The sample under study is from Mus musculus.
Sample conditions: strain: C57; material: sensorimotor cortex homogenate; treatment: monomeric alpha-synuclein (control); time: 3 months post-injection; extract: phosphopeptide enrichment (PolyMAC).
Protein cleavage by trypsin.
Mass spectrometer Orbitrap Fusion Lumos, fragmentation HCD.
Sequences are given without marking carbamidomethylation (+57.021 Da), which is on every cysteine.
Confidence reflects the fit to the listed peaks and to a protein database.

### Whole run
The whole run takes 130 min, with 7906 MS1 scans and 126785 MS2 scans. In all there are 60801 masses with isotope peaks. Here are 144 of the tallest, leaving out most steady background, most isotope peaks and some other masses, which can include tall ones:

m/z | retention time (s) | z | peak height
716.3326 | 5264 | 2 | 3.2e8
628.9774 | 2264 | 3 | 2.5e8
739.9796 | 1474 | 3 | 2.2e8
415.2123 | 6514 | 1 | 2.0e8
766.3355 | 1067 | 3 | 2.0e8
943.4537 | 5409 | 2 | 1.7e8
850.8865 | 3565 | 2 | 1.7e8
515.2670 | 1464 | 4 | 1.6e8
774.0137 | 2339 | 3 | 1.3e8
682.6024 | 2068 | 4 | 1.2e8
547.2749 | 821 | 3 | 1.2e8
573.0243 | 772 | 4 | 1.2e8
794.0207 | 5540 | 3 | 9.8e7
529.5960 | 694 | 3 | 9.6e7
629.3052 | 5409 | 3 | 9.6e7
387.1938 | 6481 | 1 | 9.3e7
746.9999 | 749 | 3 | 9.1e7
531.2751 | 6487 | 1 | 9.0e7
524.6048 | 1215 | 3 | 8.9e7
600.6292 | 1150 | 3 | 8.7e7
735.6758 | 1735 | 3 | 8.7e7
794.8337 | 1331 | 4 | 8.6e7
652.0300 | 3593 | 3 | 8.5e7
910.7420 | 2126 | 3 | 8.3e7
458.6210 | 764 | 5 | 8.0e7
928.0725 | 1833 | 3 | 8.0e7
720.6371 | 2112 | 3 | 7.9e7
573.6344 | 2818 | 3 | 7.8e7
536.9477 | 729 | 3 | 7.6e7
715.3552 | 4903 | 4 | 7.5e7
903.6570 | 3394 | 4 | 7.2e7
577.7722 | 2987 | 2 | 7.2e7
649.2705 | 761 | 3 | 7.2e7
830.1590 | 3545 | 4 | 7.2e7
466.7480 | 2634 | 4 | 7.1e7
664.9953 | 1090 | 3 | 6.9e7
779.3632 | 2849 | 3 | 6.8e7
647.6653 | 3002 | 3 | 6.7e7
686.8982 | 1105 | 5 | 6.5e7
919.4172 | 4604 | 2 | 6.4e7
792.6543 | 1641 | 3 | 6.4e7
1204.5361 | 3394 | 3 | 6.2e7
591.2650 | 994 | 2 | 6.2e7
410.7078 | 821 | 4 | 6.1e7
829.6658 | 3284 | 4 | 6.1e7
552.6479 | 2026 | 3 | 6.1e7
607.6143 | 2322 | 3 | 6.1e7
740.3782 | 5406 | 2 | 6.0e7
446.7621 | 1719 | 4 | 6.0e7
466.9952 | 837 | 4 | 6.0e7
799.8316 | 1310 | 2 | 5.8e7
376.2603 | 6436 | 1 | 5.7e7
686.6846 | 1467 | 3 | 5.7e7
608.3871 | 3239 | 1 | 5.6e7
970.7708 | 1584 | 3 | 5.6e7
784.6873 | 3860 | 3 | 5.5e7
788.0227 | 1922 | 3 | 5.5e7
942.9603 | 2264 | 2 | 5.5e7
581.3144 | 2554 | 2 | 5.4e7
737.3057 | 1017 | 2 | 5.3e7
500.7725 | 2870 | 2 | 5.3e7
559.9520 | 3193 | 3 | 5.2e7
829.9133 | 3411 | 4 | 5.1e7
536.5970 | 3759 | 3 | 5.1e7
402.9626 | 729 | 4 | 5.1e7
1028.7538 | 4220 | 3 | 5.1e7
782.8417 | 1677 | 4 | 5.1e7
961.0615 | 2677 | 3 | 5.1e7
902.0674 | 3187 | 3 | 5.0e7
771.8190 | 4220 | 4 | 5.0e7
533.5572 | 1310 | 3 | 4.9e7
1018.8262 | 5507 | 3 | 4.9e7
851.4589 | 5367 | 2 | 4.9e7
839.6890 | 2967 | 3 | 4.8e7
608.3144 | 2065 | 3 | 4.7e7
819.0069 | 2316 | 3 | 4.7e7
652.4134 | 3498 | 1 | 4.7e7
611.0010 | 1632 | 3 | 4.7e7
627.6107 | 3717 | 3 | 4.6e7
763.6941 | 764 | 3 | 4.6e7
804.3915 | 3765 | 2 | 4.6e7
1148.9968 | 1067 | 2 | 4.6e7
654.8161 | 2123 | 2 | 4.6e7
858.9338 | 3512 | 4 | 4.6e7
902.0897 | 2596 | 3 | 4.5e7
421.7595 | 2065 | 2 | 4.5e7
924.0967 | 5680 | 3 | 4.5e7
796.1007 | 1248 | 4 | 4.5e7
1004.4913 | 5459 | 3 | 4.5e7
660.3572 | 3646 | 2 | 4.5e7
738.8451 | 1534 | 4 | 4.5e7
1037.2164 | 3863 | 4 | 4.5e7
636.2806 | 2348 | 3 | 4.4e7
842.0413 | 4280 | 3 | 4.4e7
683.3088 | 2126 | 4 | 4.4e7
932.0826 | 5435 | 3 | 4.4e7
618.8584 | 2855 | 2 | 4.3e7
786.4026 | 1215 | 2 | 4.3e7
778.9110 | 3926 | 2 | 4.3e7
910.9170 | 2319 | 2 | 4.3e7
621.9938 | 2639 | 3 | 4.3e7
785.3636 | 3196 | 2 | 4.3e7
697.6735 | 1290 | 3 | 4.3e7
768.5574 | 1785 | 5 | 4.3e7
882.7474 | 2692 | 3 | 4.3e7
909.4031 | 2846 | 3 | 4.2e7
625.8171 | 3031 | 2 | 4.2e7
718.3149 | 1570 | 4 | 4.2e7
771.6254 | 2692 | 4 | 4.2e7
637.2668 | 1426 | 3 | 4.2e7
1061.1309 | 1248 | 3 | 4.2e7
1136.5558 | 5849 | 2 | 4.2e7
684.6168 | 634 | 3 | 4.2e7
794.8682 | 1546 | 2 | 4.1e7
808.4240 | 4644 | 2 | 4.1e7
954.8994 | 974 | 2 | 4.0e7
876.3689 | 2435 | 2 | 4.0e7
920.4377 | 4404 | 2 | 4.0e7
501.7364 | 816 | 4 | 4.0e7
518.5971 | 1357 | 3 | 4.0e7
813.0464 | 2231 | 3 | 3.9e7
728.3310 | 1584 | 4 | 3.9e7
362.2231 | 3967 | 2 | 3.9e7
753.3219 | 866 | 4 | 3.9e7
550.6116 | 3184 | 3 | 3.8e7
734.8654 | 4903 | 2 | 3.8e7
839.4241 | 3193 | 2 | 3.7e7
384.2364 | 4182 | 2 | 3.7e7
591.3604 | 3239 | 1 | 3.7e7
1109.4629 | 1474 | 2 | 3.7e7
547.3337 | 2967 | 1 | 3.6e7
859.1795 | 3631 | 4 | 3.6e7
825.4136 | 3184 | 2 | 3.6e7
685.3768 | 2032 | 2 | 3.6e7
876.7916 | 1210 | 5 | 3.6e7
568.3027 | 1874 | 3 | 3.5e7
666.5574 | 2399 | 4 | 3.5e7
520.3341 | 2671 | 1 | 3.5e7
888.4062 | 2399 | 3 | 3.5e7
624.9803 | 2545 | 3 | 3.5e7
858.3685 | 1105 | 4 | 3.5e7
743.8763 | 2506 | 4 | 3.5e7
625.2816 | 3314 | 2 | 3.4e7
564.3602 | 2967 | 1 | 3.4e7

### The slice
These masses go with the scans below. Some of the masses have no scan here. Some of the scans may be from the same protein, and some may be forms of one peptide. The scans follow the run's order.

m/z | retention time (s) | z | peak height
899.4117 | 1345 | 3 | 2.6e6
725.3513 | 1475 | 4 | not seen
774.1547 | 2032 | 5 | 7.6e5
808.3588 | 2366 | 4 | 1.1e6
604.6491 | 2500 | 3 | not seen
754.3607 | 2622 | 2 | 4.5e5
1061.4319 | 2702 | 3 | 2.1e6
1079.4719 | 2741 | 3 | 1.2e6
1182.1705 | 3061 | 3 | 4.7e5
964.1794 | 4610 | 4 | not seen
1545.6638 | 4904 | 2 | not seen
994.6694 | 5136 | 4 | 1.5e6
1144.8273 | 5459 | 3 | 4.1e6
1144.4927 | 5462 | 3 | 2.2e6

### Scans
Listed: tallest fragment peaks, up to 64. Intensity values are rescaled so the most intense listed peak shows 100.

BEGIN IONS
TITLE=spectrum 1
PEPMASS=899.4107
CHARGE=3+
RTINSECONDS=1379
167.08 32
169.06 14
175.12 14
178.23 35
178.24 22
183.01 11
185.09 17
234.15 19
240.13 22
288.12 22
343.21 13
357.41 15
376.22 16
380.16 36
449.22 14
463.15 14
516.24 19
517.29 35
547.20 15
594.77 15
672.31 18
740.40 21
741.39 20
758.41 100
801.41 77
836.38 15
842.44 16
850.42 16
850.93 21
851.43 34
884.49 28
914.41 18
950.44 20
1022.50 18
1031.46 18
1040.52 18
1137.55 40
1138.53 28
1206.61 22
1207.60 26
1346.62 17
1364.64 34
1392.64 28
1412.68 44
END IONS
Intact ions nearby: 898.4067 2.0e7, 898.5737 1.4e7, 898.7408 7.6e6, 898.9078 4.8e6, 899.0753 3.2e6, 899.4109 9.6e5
Interpreted peaks: 234.15: y2; 517.29: y5; 758.41: y8; 1040.52: y11; 1031.46: b12; 516.24: b12++; 740.40: y8-H2O; 741.39: y8-NH3; 1206.61: y13-H3PO4; 1207.60: y13-H3PO4 M+1
Interpretation: GAHAHSGPTSAGSSSVPS(ph)PGQPGSPSVSK via the M+1 peak
ID confidence: about even, 50%
Runners-up: GAHAHSGPTSAGSSS(ph)VPSPGQPGSPSVSK via the M+1 peak (less likely, 5%)
Source protein: Protein piccolo (Pclo, Q9QYX7), if the peptide is right

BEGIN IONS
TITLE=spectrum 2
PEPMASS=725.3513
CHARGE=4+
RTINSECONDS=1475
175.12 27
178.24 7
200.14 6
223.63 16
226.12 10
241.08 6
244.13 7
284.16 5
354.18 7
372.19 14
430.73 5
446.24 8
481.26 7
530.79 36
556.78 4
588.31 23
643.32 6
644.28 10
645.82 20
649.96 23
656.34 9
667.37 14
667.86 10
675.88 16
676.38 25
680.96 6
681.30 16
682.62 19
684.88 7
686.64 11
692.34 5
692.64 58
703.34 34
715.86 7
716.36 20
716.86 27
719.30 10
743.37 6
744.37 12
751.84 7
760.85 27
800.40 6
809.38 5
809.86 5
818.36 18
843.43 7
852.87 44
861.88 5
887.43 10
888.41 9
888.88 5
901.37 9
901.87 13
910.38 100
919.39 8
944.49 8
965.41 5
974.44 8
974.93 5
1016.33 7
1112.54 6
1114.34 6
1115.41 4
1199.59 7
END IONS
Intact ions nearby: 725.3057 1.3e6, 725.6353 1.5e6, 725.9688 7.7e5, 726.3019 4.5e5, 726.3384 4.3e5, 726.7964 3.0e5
Interpreted peaks: 175.12: y1; 656.34: y5; 743.37: y6; 372.19: y6++; 800.40: y7; 887.43: y8; 1112.54: y10; 556.78: y10++; 1199.59: y11; 751.84: b13++
Interpretation: S(ph)PSQQRLSPQGQQPVSPQSGSPQQQR via the M+1 peak
ID confidence: about even, 60%
Runners-up: SPSQQRLS(ph)PQGQQPVSPQSGSPQQQR via the M+1 peak (less likely, 20%)
Source protein: Synapsin-3 (Syn3, Q8JZP2), if the peptide is right

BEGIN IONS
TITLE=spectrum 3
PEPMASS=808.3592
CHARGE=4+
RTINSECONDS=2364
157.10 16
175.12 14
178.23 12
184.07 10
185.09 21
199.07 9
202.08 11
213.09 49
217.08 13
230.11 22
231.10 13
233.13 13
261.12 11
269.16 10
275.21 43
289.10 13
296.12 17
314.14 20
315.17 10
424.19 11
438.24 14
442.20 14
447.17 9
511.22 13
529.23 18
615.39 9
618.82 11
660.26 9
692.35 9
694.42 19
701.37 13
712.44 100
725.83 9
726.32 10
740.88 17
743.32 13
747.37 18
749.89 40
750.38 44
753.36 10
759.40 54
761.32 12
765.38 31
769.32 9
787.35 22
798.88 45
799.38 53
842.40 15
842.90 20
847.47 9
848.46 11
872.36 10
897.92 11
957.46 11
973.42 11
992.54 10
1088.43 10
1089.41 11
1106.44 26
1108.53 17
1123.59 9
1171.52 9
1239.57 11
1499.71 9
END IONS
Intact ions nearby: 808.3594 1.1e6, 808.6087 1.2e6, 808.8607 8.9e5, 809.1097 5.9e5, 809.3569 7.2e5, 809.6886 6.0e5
Interpreted peaks: 275.21: y2; 615.39: y5; 712.44: y6; 1108.53: y10; 1239.57: y11; 1499.71: y13; 798.88: y14++; 842.40: y15++; 202.08: b3; 315.17: b4; 660.26: b7; 761.32: b8; 1106.44: b11; 694.42: y6-H2O; 701.37: y13-H3PO4++; 749.89: y14-H3PO4++; 897.92: y16-NH3++; 184.07: b3-H2O; 743.32: b8-H2O; 872.36: b9-H2O; 973.42: b10-H2O; 1088.43: b11-H2O; 1089.41: b11-NH3; 230.11: internal GAT; 296.12: internal TDP-H2O; 314.14: internal TDP; 438.24: internal PPKD; 442.20: internal PDTQ; 447.17: internal GCQT; 529.23: internal PDTQS; 799.38: y14++ M+1; 842.90: y15++ M+1
Interpretation: GGSLGCQTETDPDTQSPPYMGATS(ph)PPKDKK
ID confidence: more likely than not, 75%
Runners-up: GGSLGCQTETDPDTQSPPYMGAT(ph)SPPKDKK (less likely, 15%)
Source protein: Protein piccolo (Pclo, Q9QYX7)

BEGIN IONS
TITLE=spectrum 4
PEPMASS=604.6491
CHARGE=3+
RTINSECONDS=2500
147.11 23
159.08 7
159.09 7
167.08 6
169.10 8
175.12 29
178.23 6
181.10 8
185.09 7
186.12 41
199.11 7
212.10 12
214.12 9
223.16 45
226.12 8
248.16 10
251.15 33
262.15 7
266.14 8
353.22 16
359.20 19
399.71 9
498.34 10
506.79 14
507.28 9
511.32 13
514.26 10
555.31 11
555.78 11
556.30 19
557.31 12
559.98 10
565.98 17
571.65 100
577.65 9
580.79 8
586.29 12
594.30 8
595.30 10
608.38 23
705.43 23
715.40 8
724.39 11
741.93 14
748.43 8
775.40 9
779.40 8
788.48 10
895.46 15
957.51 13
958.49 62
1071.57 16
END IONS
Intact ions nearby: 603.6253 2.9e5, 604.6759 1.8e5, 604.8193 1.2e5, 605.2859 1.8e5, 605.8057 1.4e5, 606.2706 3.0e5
Interpreted peaks: 147.11: y1; 511.32: y5; 608.38: y6; 705.43: y7; 353.22: y7++; 214.12: b2; 514.26: b5; 724.39: b7; 788.48: y8-H3PO4; 186.12: a2
Interpretation: NVGKDPLTTT(ph)PPPPVAK
ID confidence: more likely than not, 65%
Runners-up: NVGKDPLT(ph)TTPPPPVAK (less likely, 20%); NVGKDPLTT(ph)TPPPPVAK (less likely, 10%)
Source protein: Arf-GAP with SH3 domain, ANK repeat and PH domain-containing protein 2 (Asap2, Q7SIG6)

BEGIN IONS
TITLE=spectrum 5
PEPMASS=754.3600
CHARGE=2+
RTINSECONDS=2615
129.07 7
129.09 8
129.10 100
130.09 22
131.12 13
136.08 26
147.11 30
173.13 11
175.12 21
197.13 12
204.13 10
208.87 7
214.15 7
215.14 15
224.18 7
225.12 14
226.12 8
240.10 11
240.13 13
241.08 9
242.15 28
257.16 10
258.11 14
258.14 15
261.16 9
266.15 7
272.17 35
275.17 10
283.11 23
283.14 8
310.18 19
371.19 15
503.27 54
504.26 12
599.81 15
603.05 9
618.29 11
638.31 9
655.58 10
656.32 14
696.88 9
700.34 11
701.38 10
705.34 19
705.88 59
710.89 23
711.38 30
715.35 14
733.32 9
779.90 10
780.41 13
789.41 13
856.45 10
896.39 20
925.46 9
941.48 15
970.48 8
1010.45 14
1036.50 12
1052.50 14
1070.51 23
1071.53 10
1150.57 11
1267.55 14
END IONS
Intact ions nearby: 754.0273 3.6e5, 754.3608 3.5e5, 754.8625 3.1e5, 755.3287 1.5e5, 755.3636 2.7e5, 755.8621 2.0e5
Interpreted peaks: 147.11: y1; 275.17: y2; 503.27: y4; 618.29: y5; 733.32: y6; 896.39: y7; 242.15: b2; 371.19: b3; 129.10: y1-H2O; 130.09: y1-NH3; 257.16: y2-H2O; 258.14: y2-NH3; 225.12: b2-NH3; 214.15: a2; 136.08: imm. Y
Interpretation: LQEQIYDDPMQK
ID confidence: almost certain, 99%
Source protein: Protein piccolo (Pclo, Q9QYX7)

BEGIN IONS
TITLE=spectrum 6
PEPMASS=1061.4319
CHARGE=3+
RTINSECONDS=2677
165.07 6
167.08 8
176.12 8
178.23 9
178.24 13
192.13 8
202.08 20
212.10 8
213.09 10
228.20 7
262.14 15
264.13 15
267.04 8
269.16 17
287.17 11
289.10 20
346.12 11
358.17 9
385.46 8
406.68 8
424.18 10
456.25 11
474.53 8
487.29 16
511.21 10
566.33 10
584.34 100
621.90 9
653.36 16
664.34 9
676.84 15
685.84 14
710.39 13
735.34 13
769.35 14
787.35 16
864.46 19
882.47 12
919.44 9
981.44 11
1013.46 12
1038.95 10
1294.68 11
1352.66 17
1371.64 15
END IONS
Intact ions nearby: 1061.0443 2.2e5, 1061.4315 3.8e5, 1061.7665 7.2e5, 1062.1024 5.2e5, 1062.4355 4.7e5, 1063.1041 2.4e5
Interpreted peaks: 262.14: y2; 487.29: y4; 584.34: y5; 202.08: b3; 566.33: y5-H2O; 653.36: y6-H3PO4; 882.47: y9-H3PO4; 685.84: y13-H3PO4++; 769.35: y14-H3PO4++; 346.12: internal GCQ
Interpretation: GGSLGCQTETDPDTQS(ph)PPYMGATS(ph)PPKDK
ID confidence: more likely than not, 80%
Source protein: Protein piccolo (Pclo, Q9QYX7), if the peptide is right

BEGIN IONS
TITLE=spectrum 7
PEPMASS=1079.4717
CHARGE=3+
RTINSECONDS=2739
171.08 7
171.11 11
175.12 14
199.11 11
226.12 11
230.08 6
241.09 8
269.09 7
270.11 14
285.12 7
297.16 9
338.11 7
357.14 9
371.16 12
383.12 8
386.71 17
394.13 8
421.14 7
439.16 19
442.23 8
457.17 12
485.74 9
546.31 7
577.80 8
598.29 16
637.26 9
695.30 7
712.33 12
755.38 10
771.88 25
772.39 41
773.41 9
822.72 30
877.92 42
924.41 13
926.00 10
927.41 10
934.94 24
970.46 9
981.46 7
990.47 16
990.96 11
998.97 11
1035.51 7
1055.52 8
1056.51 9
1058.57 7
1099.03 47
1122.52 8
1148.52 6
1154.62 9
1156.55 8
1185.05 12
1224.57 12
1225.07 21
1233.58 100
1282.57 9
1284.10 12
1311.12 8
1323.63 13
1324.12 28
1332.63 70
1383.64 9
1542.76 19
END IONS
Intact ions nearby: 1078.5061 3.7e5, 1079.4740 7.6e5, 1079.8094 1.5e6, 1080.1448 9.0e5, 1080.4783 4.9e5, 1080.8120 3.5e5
Interpreted peaks: 175.12: y1; 546.31: y4; 386.71: y6++; 1282.57: y23++; 230.08: b3; 755.38: y6-NH3; 970.46: y8-H3PO4; 485.74: y8-H3PO4++; 577.80: y10-H3PO4++; 1542.76: y14-H3PO4; 771.88: y14-H3PO4++; 877.92: y16-H3PO4++; 934.94: y17-H3PO4++; 998.97: y18-H3PO4++; 1055.52: y19-H3PO4++; 1099.03: y20-H3PO4++; 1156.55: y21-H3PO4++; 1185.05: y22-H3PO4++; 1233.58: y23-H3PO4++; 1284.10: y24-H3PO4++; 1332.63: y25-H3PO4++; 269.09: b4-H2O; 457.17: b6-H2O; 171.11: internal TP-CO; 199.11: internal TP; 270.11: internal PGD; 357.14: internal PGDS; 371.16: internal TPGD; 598.29: internal PGDSLQ
Interpretation: GDGGSTPTPGDSLQNPDTASEALS(ph)EPESQRR
ID confidence: highly likely, 90%
Runners-up: GDGGSTPTPGDSLQNPDTAS(ph)EALSEPESQRR (less likely, 5%)
Source protein: Mitoguardin 2 (Miga2, Q8BK03)

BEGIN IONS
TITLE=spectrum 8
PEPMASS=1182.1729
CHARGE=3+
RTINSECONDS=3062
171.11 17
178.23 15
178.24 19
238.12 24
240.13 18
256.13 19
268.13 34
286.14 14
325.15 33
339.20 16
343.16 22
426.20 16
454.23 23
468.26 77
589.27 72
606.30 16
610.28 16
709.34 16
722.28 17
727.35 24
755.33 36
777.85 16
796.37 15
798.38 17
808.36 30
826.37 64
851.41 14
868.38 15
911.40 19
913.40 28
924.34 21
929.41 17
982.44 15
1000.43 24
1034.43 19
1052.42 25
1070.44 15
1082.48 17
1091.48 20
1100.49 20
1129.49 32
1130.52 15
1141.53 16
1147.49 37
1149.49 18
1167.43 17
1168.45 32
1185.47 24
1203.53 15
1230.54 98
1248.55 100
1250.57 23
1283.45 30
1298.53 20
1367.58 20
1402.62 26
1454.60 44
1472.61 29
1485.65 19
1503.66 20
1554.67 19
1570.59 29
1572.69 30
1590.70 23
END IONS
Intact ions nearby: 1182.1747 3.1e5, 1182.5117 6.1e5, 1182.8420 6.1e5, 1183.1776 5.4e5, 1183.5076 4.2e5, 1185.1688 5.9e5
Interpreted peaks: 468.26: y4; 722.28: y6; 924.34: y8; 1283.45: y11; 1570.59: y14; 755.33: b8; 826.37: b9; 913.40: b10; 1000.43: b11; 1147.49: b12; 1248.55: b13; 1402.62: b15; 1503.66: b16; 1590.70: b17; 1070.44: y10-H3PO4; 1185.47: y11-H3PO4; 1298.53: y12-H3PO4; 1472.61: y14-H3PO4; 808.36: b9-H2O; 1129.49: b12-H2O; 1230.54: b13-H2O; 1485.65: b16-H2O; 1572.69: b17-H2O; 929.41: b20-H2O++; 798.38: a9; 1149.49: precursor-H3PO4+++; 238.12: internal TPG-H2O; 256.13: internal TPG; 268.13: internal TSP-H2O; 286.14: internal TSP; 343.16: internal PGTS
Interpretation: GEGSSSLHASSFTPGTSPTSVSSLDEDSDSS(ph)PSHK
ID confidence: more likely than not, 75%
Runners-up: GEGSSSLHASSFTPGTSPTSVSSLDEDSDS(ph)SPSHK (less likely, 10%)
Source protein: Protein piccolo (Pclo, Q9QYX7)

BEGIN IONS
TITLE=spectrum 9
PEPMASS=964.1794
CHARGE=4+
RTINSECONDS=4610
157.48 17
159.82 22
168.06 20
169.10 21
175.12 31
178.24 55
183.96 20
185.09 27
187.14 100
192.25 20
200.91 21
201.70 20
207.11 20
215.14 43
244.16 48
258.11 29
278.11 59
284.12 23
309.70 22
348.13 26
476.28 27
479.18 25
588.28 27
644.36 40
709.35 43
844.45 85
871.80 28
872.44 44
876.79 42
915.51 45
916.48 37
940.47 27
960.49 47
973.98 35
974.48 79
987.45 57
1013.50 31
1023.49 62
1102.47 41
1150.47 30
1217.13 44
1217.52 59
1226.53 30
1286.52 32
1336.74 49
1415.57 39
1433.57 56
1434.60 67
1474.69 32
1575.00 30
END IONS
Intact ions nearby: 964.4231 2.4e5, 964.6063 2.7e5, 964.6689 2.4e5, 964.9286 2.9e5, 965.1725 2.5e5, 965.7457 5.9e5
Interpreted peaks: 244.16: y2; 215.14: b2; 709.35: b6; 1102.47: b9; 1433.57: b12; 1336.74: y12-H3PO4; 973.98: y17-H3PO4++; 1286.52: b11-H2O; 187.14: a2; 974.48: y17-H3PO4++ M+1
Interpretation: TLLDHEYDDDSEYNVDSYNMPVKDVDKELS(ph)PK
ID confidence: highly likely, 85%
Source protein: Clavesin-2 (Clvs2, Q8BG92)

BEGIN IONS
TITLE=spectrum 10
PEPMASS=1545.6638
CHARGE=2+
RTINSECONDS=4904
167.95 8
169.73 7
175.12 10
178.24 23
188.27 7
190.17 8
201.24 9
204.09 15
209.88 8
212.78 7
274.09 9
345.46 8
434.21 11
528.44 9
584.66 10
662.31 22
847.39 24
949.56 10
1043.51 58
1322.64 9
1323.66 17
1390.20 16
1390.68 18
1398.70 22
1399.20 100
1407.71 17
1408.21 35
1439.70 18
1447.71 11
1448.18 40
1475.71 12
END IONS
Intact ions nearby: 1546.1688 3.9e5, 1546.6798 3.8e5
Interpreted peaks: 175.12: y1; 434.21: y4; 662.31: y6; 847.39: y8; 1043.51: y10; 949.56: b9; 1322.64: y13-H3PO4
Interpretation: GRIPIVAQNS(ph)EEES(ph)PLS(ph)PVGQPMGMAR
ID confidence: more likely than not, 75%
Source protein: Protein piccolo (Pclo, Q9QYX7), if the peptide is right

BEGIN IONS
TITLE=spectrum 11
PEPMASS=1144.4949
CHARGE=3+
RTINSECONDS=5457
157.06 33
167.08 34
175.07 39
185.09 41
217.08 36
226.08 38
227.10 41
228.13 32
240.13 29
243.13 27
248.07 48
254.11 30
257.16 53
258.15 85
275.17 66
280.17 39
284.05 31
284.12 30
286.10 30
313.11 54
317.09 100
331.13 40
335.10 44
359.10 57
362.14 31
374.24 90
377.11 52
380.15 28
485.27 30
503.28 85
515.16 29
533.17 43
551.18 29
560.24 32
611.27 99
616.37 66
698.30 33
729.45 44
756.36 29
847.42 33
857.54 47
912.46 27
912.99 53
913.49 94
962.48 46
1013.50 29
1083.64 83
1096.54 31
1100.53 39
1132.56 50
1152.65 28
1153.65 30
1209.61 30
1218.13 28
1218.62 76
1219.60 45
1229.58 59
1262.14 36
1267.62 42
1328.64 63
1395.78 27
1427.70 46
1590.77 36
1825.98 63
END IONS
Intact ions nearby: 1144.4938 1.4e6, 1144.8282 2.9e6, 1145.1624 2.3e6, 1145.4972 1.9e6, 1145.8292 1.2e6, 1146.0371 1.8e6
Interpreted peaks: 275.17: y2; 374.24: y3; 503.28: y4; 616.37: y5; 729.45: y6; 857.54: y7; 1083.64: y9; 175.07: b2; 335.10: b3; 551.18: b5; 257.16: y2-H2O; 258.15: y2-NH3; 485.27: y4-H2O; 1152.65: y10-H3PO4; 912.99: y16-H3PO4++; 157.06: b2-H2O; 317.09: b3-H2O; 533.17: b5-H2O; 284.12: internal PEG; 359.10: internal CSE-H2O; 362.14: internal SEY-H2O; 377.11: internal CSE; 380.15: internal SEY; 560.24: internal PEGFE; 913.49: y16-H3PO4++ M+1; 1153.65: y10-H3PO4 M+1
Interpretation: SSCSEYSPSIES(ph)DPEGFEIS(ph)PEKIIEVQK
ID confidence: more likely than not, 70%
Runners-up: SSCSEYS(ph)PSIESDPEGFEIS(ph)PEKIIEVQK (less likely, 10%)
Source protein: Protein piccolo (Pclo, Q9QYX7)

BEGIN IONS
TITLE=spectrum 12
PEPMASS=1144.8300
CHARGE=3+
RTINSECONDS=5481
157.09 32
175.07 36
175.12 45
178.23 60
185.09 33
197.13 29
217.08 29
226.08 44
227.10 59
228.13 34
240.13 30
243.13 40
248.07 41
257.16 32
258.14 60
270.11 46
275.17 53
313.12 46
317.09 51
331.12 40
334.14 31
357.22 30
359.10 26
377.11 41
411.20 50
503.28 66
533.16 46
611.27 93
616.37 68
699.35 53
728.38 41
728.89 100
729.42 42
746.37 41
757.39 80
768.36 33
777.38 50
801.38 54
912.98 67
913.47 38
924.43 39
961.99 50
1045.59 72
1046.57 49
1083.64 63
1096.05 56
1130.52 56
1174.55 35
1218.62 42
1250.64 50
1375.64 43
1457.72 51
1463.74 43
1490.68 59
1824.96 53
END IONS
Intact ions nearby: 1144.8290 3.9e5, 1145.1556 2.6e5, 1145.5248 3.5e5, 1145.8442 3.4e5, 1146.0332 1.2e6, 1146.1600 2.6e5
Interpreted peaks: 275.17: y2; 503.28: y4; 616.37: y5; 1083.64: y9; 1250.64: y10; 961.99: y16++; 175.07: b2; 257.16: y2-H2O; 258.14: y2-NH3; 357.22: y3-NH3; 1824.96: y16-H3PO4; 912.98: y16-H3PO4++; 317.09: b3-H2O; 533.16: b5-H2O; 334.14: internal EGF; 359.10: internal CSE-H2O; 377.11: internal CSE
Interpretation: SSCSEYS(ph)PSIESDPEGFEIS(ph)PEKIIEVQK via the M+1 peak
ID confidence: about even, 40%
Runners-up: SSCSEYSPSIES(ph)DPEGFEIS(ph)PEKIIEVQK via the M+1 peak (less likely, 25%); SSCSEYSPS(ph)IESDPEGFEIS(ph)PEKIIEVQK via the M+1 peak (less likely, 10%); SSCSEY(ph)SPSIESDPEGFEIS(ph)PEKIIEVQK via the M+1 peak (less likely, 5%)
Source protein: Protein piccolo (Pclo, Q9QYX7)

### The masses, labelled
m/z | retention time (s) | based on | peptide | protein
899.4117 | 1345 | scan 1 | GAHAHSGPTSAGSSSVPS(ph)PGQPGSPSVSK via the M+1 peak (only a guess) | Pclo, if the peptide is right
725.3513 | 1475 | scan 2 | S(ph)PSQQRLSPQGQQPVSPQSGSPQQQR via the M+1 peak (uncertain) | Syn3, if the peptide is right
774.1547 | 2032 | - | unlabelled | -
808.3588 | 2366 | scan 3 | GGSLGCQTETDPDTQSPPYMGATS(ph)PPKDKK (site uncertain) | Pclo
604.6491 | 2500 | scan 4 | NVGKDPLTTT(ph)PPPPVAK (site uncertain) | Asap2
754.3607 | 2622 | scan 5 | LQEQIYDDPMQK | Pclo
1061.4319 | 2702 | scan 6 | GGSLGCQTETDPDTQS(ph)PPYMGATS(ph)PPKDK (uncertain) | Pclo, if the peptide is right
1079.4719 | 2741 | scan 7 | GDGGSTPTPGDSLQNPDTASEALS(ph)EPESQRR (site uncertain) | Miga2
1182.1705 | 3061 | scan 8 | GEGSSSLHASSFTPGTSPTSVSSLDEDSDSS(ph)PSHK (site uncertain) | Pclo
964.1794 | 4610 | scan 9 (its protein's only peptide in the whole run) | TLLDHEYDDDSEYNVDSYNMPVKDVDKELS(ph)PK | Clvs2 (rests on one peptide)
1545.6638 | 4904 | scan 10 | GRIPIVAQNS(ph)EEES(ph)PLS(ph)PVGQPMGMAR (uncertain) | Pclo, if the peptide is right
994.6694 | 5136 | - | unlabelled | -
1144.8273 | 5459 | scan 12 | SSCSEYS(ph)PSIESDPEGFEIS(ph)PEKIIEVQK via the M+1 peak (site uncertain) | Pclo
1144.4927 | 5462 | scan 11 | SSCSEYSPSIES(ph)DPEGFEIS(ph)PEKIIEVQK (site uncertain) | Pclo

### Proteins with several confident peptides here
- Scans 3, 5, 8, 11 and 12: 4 peptides of Protein piccolo (Pclo, Q9QYX7). These scans cover residues 1649-1683, 1789-1817, 1930-1941 and 3491-3520 of its 5068 residues. Scans 1, 6 and 10 may belong here too.